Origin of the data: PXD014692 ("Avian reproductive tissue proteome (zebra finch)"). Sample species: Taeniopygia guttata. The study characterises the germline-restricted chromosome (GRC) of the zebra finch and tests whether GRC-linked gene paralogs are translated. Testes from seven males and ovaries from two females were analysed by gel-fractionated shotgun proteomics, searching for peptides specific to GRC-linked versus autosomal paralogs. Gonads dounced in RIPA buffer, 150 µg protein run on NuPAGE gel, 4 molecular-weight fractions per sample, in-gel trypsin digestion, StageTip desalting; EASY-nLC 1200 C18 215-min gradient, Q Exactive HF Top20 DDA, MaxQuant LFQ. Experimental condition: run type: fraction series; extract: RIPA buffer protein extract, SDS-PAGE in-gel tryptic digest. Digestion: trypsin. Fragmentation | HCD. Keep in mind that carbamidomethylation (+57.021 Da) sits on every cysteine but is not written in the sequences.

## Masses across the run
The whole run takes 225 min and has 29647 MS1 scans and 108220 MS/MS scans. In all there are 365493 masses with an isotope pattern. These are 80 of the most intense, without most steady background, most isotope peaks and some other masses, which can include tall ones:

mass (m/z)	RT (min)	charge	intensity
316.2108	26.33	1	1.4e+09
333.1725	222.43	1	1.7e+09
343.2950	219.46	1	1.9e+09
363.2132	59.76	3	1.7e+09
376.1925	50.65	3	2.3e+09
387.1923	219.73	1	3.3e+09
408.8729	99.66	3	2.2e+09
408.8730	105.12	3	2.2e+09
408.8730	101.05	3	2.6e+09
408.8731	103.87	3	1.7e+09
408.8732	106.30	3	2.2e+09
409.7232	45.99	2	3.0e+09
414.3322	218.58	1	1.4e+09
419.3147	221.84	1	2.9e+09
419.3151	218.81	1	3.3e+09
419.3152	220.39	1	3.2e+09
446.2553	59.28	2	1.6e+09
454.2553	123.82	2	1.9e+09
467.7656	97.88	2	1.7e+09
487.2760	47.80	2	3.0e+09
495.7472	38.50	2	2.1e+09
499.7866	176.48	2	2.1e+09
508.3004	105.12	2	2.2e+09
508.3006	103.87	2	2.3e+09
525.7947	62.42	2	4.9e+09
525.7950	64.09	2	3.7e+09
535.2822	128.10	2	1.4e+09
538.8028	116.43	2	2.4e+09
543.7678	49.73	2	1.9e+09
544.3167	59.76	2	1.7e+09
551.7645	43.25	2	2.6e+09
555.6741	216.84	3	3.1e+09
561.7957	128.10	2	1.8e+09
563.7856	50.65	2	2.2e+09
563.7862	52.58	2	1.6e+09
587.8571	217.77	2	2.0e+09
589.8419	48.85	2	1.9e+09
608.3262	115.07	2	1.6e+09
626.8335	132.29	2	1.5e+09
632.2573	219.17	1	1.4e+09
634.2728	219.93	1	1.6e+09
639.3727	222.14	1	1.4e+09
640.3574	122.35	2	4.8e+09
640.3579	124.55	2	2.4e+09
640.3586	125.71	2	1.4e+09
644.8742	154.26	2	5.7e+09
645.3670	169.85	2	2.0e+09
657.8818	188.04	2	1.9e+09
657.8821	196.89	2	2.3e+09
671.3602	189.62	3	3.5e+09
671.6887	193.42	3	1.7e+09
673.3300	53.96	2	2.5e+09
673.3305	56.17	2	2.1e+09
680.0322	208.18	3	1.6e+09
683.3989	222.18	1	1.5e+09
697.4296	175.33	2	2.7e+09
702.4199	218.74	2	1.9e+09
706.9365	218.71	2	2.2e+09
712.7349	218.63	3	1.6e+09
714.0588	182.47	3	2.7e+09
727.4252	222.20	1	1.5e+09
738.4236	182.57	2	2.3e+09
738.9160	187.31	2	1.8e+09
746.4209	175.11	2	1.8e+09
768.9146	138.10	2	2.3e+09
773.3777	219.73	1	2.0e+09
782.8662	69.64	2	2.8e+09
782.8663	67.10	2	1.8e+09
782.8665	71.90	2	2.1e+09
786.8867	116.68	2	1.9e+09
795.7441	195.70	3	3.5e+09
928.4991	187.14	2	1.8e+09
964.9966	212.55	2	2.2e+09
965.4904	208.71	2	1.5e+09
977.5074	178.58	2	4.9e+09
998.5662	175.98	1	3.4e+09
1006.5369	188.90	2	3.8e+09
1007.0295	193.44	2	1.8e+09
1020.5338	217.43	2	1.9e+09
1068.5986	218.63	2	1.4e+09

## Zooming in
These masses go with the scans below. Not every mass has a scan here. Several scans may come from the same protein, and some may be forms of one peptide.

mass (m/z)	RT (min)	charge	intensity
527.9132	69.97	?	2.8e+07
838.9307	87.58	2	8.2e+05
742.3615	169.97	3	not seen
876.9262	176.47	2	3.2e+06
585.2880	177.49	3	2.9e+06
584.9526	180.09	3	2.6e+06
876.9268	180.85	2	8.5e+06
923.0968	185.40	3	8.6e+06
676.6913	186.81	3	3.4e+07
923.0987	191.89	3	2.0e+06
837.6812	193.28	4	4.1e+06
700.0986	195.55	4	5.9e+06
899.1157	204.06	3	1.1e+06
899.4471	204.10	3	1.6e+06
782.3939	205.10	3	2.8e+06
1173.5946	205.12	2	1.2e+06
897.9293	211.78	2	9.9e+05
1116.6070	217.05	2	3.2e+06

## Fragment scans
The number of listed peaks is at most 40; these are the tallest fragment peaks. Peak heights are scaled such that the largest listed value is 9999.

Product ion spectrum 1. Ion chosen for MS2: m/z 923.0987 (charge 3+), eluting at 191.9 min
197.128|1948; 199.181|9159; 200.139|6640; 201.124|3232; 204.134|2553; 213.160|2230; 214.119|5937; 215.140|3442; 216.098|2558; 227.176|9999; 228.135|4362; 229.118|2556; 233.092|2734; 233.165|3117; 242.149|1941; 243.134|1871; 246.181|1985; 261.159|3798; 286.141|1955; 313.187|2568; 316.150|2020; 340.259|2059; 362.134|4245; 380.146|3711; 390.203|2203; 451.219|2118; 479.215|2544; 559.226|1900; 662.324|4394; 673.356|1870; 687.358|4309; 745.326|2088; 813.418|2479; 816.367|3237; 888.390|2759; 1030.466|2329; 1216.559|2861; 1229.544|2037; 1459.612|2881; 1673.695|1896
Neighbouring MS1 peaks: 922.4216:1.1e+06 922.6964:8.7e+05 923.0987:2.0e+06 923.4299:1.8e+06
Best match: YSEVIFIEIDVDDAQDVASHCDVK (strong)
Source protein: Thioredoxin (TXN, H0YSS2)
Assignments:
233.092  b2-H2O
246.181  y2
286.141  internal-DVA
316.150  internal-SEV
362.134  b3-H2O
380.146  b3
390.203  internal-FIE
451.219  a4
479.215  b4
745.326  y6
816.367  y7
1030.466  y9
1229.544  y11
1459.612  y13
1673.695  y15

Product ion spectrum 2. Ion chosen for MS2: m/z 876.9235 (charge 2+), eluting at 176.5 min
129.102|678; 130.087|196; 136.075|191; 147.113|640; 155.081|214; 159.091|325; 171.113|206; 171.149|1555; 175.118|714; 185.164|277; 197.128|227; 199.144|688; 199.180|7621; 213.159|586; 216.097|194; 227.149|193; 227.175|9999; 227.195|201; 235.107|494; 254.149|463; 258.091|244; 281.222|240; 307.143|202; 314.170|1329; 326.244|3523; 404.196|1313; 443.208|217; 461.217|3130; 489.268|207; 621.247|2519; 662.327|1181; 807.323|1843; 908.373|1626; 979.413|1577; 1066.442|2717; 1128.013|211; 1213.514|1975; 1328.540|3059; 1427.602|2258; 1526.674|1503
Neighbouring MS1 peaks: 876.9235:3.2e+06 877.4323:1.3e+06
Best match: LIVVDFSATWCGPCK (very strong)
Source protein: Thioredoxin (TXN, H0YSS2)
Assignments:
129.102  y1-H2O
130.087  y1-NH3
147.113  y1
155.081  internal-GP
159.091  imm(W)
171.149  internal-VV-CO
185.164  internal-IV-CO
199.144  internal-VV
199.180  a2
213.159  internal-IV
227.175  b2
235.107  internal-FS
258.091  internal-PC
307.143  y2
314.170  internal-VVD
326.244  b3
404.196  y3
443.208  y4-H2O
461.217  y4
621.247  y5
807.323  y6
908.373  y7
979.413  y8
1066.442  y9
1213.514  y10
1328.540  y11
1427.602  y12
1526.674  y13

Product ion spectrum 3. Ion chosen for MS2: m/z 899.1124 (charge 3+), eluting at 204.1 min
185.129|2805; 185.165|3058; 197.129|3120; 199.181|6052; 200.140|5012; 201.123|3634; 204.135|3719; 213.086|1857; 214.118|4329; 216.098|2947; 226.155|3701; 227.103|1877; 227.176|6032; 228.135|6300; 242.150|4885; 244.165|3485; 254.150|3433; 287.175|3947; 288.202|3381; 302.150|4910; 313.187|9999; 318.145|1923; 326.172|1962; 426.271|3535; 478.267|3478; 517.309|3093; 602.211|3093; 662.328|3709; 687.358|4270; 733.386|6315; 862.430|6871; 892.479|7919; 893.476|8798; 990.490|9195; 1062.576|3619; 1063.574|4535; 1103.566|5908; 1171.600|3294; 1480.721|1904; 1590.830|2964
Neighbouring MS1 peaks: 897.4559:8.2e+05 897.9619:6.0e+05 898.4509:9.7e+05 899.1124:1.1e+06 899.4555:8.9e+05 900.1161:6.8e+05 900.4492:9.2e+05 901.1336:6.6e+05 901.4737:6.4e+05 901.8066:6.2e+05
Best match: ALQIATETNCITEFLQESETQLR (strong)
Source protein: Fatty-acid amide hydrolase 1 (LOC100230788, A0A674GCU2)
Assignments:
185.129  b2
288.202  y2
313.187  b3
426.271  b4
517.309  y4
733.386  y6
862.430  y7
990.490  y8
1103.566  y9
1480.721  y12

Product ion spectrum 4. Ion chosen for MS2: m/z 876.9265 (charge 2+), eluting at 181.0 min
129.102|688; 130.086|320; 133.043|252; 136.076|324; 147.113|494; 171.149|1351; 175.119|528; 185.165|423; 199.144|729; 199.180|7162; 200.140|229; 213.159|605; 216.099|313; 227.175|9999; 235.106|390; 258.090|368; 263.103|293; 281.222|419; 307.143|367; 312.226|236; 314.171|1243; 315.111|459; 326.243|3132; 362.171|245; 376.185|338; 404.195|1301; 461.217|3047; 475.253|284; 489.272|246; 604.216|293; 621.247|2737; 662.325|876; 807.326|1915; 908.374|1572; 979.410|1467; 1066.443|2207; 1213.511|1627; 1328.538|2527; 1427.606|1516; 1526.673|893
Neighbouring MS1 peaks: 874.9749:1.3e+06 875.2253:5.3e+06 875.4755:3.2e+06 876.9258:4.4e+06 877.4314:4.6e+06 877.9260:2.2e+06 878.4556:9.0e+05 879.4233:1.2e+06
Same precursor as scan 2, but 4 min later. Recurring here: that scan's y6, y7, y8, y9, y10, y11, y12 and y13.
Best match: LIVVDFSATWCGPCK (very strong)
Source protein: Thioredoxin (TXN, H0YSS2)
Assignments:
129.102  y1-H2O
130.086  y1-NH3
133.043  imm(C(cam))
147.113  y1
171.149  internal-VV-CO
185.165  internal-IV-CO
199.144  internal-VV
199.180  a2
213.159  internal-IV
227.175  b2
235.106  internal-FS
258.090  internal-PC
263.103  internal-DF
307.143  y2
312.226  internal-IVV
314.171  internal-VVD
315.111  internal-CGP
326.243  b3
362.171  internal-VDF
404.195  y3
461.217  y4
604.216  y5-NH3
621.247  y5
807.326  y6
908.374  y7
979.410  y8
1066.443  y9
1213.511  y10
1328.538  y11
1427.606  y12
1526.673  y13

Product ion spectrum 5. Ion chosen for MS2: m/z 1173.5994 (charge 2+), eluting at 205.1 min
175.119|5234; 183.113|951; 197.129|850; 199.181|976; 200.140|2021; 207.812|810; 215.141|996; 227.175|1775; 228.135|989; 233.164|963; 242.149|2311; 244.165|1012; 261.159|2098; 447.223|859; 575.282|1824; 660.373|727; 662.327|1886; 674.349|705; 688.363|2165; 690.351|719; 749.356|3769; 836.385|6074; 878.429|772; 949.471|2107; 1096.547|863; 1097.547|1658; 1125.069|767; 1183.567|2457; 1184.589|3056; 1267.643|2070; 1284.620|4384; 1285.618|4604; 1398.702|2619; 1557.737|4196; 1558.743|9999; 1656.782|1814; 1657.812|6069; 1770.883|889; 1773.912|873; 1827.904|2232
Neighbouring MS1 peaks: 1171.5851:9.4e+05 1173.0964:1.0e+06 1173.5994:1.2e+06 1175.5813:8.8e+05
Best match: LFADAGLVCITSFISPYAQDR with an M+2 precursor (strong)
Source protein: 3'-phosphoadenosine 5'-phosphosulfate synthase 1 (PAPSS1, H0Z0I7)
Assignments:
175.119  y1
197.129  internal-IT-H2O
215.141  internal-IT
233.164  a2
242.149  internal-AGL
261.159  b2
447.223  b4
575.282  b6
660.373  a7
688.363  b7
690.351  y12-H2O++
749.356  y6
836.385  y7
949.471  y8
1096.547  y9
1097.547  y9 iso1
1183.567  y10
1284.620  y11
1285.618  y11 iso1
1557.737  y13
1558.743  y13 iso1

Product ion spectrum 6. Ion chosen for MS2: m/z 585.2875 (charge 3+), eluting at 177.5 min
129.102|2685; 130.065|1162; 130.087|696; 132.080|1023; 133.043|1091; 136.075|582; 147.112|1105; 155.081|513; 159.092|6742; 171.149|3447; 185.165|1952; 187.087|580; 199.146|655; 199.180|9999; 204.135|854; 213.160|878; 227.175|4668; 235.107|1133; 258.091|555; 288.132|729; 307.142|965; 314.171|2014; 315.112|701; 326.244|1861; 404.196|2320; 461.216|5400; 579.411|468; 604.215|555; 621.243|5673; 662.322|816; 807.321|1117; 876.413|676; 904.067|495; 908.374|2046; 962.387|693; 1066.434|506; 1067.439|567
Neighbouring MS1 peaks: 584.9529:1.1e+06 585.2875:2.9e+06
Best match: LIVVDFSATWCGPCK with an M+1 precursor (very strong)
Source protein: Thioredoxin (TXN, H0YSS2)
Assignments:
129.102  y1-H2O
130.087  y1-NH3
133.043  imm(C(cam))
147.112  y1
155.081  internal-GP
159.092  imm(W)
185.165  internal-IV-CO
199.180  a2
213.160  internal-IV
227.175  b2
235.107  internal-FS
258.091  internal-PC
288.132  internal-TW
307.142  y2
314.171  internal-VVD
315.112  internal-CGP
326.244  b3
404.196  y3
461.216  y4
604.215  y5-NH3
621.243  y5
807.321  y6
908.374  y7
962.387  y8-NH3
1066.434  y9
1067.439  y9 iso1

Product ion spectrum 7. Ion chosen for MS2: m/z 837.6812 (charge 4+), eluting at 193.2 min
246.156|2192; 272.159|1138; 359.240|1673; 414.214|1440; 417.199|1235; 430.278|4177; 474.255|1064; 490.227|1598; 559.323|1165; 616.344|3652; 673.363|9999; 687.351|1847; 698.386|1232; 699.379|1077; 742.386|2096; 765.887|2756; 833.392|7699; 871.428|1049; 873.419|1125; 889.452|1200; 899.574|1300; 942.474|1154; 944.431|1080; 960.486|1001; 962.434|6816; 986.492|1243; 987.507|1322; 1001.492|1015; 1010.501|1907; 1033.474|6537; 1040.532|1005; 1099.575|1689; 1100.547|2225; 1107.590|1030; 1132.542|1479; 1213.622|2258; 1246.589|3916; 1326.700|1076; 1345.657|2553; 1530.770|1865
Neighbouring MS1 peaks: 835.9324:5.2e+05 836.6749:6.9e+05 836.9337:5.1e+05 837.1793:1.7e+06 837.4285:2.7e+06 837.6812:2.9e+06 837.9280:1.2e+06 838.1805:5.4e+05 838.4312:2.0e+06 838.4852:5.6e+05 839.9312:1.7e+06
Best match: VQWTAEEKQLFTGLWGKVNVAECGGEALAR (moderate)
Assignments:
246.156  y2
272.159  internal-TGL
359.240  y3
414.214  b3
417.199  y8++
430.278  y4
559.323  y5
616.344  y6
673.363  y7
765.887  y15++
833.392  y8
944.431  y9-H2O
962.434  y9
1033.474  y10
1099.575  b19-H2O++
1100.547  b9
1132.542  y11
1213.622  b10
1246.589  y12
1345.657  y13
1530.770  y15

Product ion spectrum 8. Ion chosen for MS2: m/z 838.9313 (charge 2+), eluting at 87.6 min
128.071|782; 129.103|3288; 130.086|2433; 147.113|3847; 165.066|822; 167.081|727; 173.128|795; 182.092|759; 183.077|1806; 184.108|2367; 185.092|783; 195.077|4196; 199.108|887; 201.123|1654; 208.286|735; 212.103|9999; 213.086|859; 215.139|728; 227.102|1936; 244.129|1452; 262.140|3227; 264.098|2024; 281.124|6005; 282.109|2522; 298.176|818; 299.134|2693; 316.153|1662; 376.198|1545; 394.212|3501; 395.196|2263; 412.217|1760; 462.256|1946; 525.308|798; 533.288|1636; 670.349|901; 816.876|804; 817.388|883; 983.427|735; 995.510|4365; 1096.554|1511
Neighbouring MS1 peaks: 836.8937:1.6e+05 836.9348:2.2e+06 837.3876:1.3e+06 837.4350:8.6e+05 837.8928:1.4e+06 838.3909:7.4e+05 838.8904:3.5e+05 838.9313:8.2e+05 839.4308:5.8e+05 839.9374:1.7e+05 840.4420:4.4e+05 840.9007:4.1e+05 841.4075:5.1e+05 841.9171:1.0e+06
Best match: no reliable match

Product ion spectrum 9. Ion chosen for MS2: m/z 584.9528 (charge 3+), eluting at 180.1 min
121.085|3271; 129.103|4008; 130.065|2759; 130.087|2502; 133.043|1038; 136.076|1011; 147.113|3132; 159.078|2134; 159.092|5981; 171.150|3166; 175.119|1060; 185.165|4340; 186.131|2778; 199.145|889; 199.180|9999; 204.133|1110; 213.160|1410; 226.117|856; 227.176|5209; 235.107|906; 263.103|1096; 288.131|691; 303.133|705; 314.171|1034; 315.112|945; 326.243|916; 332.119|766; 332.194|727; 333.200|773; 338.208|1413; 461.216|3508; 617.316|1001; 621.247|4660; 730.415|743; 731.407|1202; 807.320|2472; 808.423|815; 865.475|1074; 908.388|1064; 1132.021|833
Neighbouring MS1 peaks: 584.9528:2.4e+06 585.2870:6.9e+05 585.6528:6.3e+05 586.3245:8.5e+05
The same neutral mass as scan 4, in a different charge state. Shared peaks include scan 4's b2, b3, y1, y4, y5, y6 and y7.
Best match: LIVVDFSATWCGPCK (very strong)
Source protein: Thioredoxin (TXN, H0YSS2)
Assignments:
129.103  y1-H2O
130.087  y1-NH3
133.043  imm(C(cam))
147.113  y1
159.078  internal-SA
159.092  imm(W)
171.150  internal-VV-CO
185.165  internal-IV-CO
199.145  internal-VV
199.180  a2
213.160  internal-IV
227.176  b2
235.107  internal-FS
263.103  internal-DF
314.171  internal-VVD
315.112  internal-CGP
326.243  b3
461.216  y4
621.247  y5
807.320  y6
908.388  y7

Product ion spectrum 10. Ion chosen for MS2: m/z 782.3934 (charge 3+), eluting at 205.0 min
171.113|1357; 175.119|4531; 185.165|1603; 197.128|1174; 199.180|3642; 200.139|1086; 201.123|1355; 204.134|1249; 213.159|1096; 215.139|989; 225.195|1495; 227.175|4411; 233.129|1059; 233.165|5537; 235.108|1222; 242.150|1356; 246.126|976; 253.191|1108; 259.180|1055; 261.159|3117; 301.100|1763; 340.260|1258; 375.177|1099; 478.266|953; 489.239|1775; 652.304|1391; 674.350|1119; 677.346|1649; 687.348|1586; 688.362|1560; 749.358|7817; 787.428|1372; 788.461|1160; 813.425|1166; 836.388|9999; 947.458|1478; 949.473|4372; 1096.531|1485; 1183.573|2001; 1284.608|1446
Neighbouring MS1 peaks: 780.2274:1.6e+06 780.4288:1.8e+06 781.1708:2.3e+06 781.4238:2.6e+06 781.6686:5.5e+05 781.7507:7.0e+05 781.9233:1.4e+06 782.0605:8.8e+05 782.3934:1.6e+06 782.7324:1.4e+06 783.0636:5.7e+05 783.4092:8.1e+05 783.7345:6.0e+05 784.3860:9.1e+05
Best match: LFADAGLVCITSFISPYAQDR with an M+1 precursor (very strong)
Source protein: 3'-phosphoadenosine 5'-phosphosulfate synthase 1 (PAPSS1, H0Z0I7)
Assignments:
171.113  internal-GL
175.119  y1
185.165  internal-LV-CO
197.128  internal-IT-H2O
201.123  internal-IS
213.159  internal-LV
215.139  internal-IT
233.165  a2
235.108  internal-SF
242.150  internal-AGL
261.159  b2
375.177  y6++
489.239  y4
652.304  y5
688.362  b7
749.358  y6
787.428  b8
836.388  y7
947.458  b9
949.473  y8
1096.531  y9
1183.573  y10
1284.608  y11

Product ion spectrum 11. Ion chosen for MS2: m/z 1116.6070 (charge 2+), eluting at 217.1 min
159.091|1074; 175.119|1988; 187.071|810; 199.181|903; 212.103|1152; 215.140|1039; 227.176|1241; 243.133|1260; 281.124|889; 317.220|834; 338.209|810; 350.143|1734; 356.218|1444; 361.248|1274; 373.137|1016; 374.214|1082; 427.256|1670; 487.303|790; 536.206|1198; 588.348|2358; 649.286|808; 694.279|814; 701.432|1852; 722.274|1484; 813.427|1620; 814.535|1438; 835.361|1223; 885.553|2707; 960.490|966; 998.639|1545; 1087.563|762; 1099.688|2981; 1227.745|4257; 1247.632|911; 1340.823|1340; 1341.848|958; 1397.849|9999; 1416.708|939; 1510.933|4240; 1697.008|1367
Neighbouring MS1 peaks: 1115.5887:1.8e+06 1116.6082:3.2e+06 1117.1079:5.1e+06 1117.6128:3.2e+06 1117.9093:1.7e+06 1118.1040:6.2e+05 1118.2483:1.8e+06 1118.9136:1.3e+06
Best match: ADGEYWLGLQTLALLTLQAR (very strong)
Source protein: Microfibril associated protein 4 (LOC115497464, A0A674GC06)
Assignments:
159.091  imm(W)
175.119  y1
187.071  b2
199.181  internal-LL-CO
215.140  internal-TL
227.176  internal-LL
373.137  b4
374.214  y3
487.303  y4
536.206  b5
588.348  y5
694.279  a6
701.432  y6
722.274  b6
835.361  b7
885.553  y8
998.639  y9
1099.688  y10
1227.745  y11
1340.823  y12
1397.849  y13
1510.933  y14
1697.008  y15

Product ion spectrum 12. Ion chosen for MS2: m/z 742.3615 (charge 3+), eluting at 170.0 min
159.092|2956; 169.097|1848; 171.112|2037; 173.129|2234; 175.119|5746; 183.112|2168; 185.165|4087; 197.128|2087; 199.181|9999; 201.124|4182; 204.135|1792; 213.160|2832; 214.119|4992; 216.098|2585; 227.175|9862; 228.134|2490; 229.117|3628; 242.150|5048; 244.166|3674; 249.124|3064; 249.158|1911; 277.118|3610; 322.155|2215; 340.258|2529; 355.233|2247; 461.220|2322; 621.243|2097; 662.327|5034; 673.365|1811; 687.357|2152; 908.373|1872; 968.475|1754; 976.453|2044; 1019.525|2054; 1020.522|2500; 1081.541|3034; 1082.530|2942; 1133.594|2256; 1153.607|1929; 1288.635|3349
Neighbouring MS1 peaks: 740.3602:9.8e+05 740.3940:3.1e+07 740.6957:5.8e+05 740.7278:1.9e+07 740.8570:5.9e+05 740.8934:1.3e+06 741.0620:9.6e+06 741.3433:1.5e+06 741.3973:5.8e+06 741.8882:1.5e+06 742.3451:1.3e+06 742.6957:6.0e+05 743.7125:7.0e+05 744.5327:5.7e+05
Relative to scan 4, the neutral mass is about 472.22 Da heavier. Shared peaks include scan 4's y4, y5 and y7.
Best match: SAGEKLIVVDFSATWCGPCK (weak)
Source protein: Thioredoxin (TXN, H0YSS2), if the peptide is right
Assignments:
159.092  imm(W)
216.098  b3
461.220  y4
621.243  y5
908.373  y7

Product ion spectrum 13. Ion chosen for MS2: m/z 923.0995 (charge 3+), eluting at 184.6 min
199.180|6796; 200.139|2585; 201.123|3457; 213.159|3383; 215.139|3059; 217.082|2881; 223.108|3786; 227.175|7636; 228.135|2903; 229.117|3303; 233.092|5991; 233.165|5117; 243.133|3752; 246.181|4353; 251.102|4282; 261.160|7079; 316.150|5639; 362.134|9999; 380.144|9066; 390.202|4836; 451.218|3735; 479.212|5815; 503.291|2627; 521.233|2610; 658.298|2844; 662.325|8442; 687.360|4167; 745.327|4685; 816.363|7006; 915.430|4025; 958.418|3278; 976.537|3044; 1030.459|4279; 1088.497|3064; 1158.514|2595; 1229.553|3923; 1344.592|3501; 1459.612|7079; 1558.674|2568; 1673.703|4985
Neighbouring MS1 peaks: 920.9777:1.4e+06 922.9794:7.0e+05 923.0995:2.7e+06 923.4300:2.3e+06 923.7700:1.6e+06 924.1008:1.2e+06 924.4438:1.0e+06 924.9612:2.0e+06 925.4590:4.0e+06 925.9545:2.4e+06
The same precursor as scan 1, but 7 min earlier. The peaks in common include scan 1's b4, y2, y6, y7, y9, y11, y13 and y15.
Best match: YSEVIFIEIDVDDAQDVASHCDVK (very strong)
Source protein: Thioredoxin (TXN, H0YSS2)
Assignments:
201.123  internal-EV-CO
213.159  internal-VI
215.139  internal-IE-CO
217.082  internal-SE
223.108  a2
229.117  internal-EV
233.092  b2-H2O
233.165  internal-IF-CO
243.133  internal-IE
246.181  y2
251.102  b2
261.160  internal-IF
316.150  internal-SEV
362.134  b3-H2O
380.144  b3
390.202  internal-FIE
451.218  a4
479.212  b4
521.233  y4
658.298  y5
745.327  y6
816.363  y7
915.430  y8
958.418  y17++
1030.459  y9
1088.497  y19++
1158.514  y10
1229.553  y11
1344.592  y12
1459.612  y13
1558.674  y14
1673.703  y15

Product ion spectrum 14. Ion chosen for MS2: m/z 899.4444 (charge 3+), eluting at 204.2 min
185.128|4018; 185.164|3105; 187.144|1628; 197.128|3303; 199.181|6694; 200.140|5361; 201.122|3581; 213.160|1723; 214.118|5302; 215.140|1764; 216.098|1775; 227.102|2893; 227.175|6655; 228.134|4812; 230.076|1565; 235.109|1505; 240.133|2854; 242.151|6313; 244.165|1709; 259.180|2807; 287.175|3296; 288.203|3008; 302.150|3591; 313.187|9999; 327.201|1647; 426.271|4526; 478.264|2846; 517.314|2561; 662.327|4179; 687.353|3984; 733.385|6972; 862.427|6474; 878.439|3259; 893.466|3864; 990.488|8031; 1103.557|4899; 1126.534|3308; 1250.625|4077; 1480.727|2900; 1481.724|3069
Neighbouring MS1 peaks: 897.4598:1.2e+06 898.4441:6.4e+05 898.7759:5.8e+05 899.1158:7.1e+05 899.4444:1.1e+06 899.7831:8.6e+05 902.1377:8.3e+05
Best match: ALQIATETNCITEFLQESETQLR with an M+1 precursor (moderate); ALQIATETN[+0.9840]CITEFLQESETQLR (very weak)
The extra dalton could be deamidation or an isotope peak.
Source protein: Fatty-acid amide hydrolase 1 (LOC100230788, A0A674GCU2)
Assignments, taking the likeliest candidate:
185.128  b2
288.203  y2
313.187  b3
426.271  b4
517.314  y4
733.385  y6
862.427  y7
990.488  y8
1103.557  y9
1126.534  y19-H2O++
1250.625  y10
1480.727  y12
1481.724  y12 iso1

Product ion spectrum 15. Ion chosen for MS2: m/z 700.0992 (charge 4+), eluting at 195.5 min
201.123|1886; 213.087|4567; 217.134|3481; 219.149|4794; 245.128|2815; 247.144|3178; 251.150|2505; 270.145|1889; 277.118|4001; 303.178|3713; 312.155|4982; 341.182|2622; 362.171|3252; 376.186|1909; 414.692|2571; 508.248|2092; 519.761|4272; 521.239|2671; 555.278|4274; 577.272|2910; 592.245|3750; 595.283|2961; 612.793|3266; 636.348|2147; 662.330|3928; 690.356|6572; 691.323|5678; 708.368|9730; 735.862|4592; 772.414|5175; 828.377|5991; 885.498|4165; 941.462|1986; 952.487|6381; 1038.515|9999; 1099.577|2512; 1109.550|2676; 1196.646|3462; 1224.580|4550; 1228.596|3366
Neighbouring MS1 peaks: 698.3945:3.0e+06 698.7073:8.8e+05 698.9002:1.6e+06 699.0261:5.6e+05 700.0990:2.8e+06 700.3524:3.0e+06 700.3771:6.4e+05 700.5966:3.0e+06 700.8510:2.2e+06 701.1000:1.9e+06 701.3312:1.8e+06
Best match: IHEGASLPFFEVFVDAPLHVCEQR (very strong)
Source protein: 3'-phosphoadenosine 5'-phosphosulfate synthase 1 (PAPSS1, H0Z0I7)
Assignments:
201.123  internal-SL
217.134  internal-PF-CO
219.149  internal-VF-CO
245.128  internal-PF
247.144  internal-VF
251.150  b2
277.118  internal-FE
303.178  y2
362.171  internal-FVD
376.186  internal-FEV
414.692  y6++
508.248  b5
519.761  y8++
521.239  internal-PFFE
555.278  y9++
577.272  b6-H2O
592.245  y4
595.283  b6
612.793  y10++
662.330  y11++
690.356  b7-H2O
691.323  y5
708.368  b7
735.862  y12++
828.377  y6
941.462  y7
952.487  b9
1038.515  y8
1109.550  y9
1224.580  y10
1228.596  b11

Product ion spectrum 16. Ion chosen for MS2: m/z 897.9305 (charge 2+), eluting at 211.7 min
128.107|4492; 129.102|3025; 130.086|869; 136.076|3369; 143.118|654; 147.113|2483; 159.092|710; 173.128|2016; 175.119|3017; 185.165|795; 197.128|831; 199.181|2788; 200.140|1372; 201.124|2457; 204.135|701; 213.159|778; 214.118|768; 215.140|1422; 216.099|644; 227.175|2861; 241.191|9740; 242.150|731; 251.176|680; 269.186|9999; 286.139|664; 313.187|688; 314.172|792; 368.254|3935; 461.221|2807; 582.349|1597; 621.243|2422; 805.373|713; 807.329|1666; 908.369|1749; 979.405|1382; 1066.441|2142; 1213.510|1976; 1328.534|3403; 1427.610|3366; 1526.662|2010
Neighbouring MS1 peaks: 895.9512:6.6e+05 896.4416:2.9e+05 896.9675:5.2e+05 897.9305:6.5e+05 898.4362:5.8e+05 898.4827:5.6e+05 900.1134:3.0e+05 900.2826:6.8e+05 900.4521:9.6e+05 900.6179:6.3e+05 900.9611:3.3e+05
Against scan 4, the neutral mass is about 42.01 Da heavier. Shared peaks include scan 4's y6, y7, y8, y9, y10, y11, y12 and y13. Moved by the same mass: scan 4's b2 to 269.186, b3 to 368.254.
Best match: [+42.0106]-LIVVDFSATWCGPCK (moderate)
Source protein: Thioredoxin (TXN, H0YSS2), if the peptide is right
Assignments:
128.107  a1
129.102  y1-H2O
130.086  y1-NH3
147.113  y1
159.092  imm(W)
185.165  internal-IV-CO
213.159  internal-IV
241.191  a2
251.176  b2-H2O
269.186  b2
314.172  internal-VVD
368.254  b3
461.221  y4
582.349  b5
621.243  y5
807.329  y6
908.369  y7
979.405  y8
1066.441  y9
1213.510  y10
1328.534  y11
1427.610  y12
1526.662  y13

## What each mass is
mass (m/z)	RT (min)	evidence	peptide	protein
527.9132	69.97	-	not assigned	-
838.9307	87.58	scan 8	not assigned	-
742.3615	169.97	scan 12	SAGEKLIVVDFSATWCGPCK (uncertain)	TXN, if the peptide is right
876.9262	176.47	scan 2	LIVVDFSATWCGPCK	TXN
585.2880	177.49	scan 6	LIVVDFSATWCGPCK with an M+1 precursor	TXN
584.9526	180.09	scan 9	LIVVDFSATWCGPCK	TXN
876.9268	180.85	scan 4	LIVVDFSATWCGPCK	TXN
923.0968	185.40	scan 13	YSEVIFIEIDVDDAQDVASHCDVK	TXN
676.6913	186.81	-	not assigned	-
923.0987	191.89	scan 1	YSEVIFIEIDVDDAQDVASHCDVK	TXN
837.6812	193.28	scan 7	VQWTAEEKQLFTGLWGKVNVAECGGEALAR (uncertain)	-
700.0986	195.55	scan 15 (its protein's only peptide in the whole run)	IHEGASLPFFEVFVDAPLHVCEQR	PAPSS1 (rests on one peptide)
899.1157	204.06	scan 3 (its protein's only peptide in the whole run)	ALQIATETNCITEFLQESETQLR	Fatty-acid amide hydrolase 1 (A0A674GCU2) (rests on one peptide)
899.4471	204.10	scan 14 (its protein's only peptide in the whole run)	ALQIATETNCITEFLQESETQLR with an M+1 precursor (uncertain)	Fatty-acid amide hydrolase 1 (A0A674GCU2) (rests on one peptide)
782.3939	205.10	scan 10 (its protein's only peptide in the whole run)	LFADAGLVCITSFISPYAQDR with an M+1 precursor	PAPSS1 (rests on one peptide)
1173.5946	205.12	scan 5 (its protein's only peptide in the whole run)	LFADAGLVCITSFISPYAQDR with an M+2 precursor	PAPSS1 (rests on one peptide)
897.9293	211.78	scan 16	[+42.0106]-LIVVDFSATWCGPCK (uncertain)	TXN, if the peptide is right
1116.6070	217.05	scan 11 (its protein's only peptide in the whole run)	ADGEYWLGLQTLALLTLQAR	Microfibril associated protein 4 (A0A674GC06) (rests on one peptide)

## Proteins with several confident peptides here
- Scans 1, 2, 4, 6, 9 and 13: 2 peptides of Thioredoxin (TXN, H0YSS2). These scans cover residues 22-36 and 49-72 of its 105 residues. Scans 12 and 16 may belong here too.
- Scans 5, 10 and 15: 2 peptides of 3'-phosphoadenosine 5'-phosphosulfate synthase 1 (PAPSS1, H0Z0I7). These scans cover residues 248-268 and 274-297 of its 753 residues.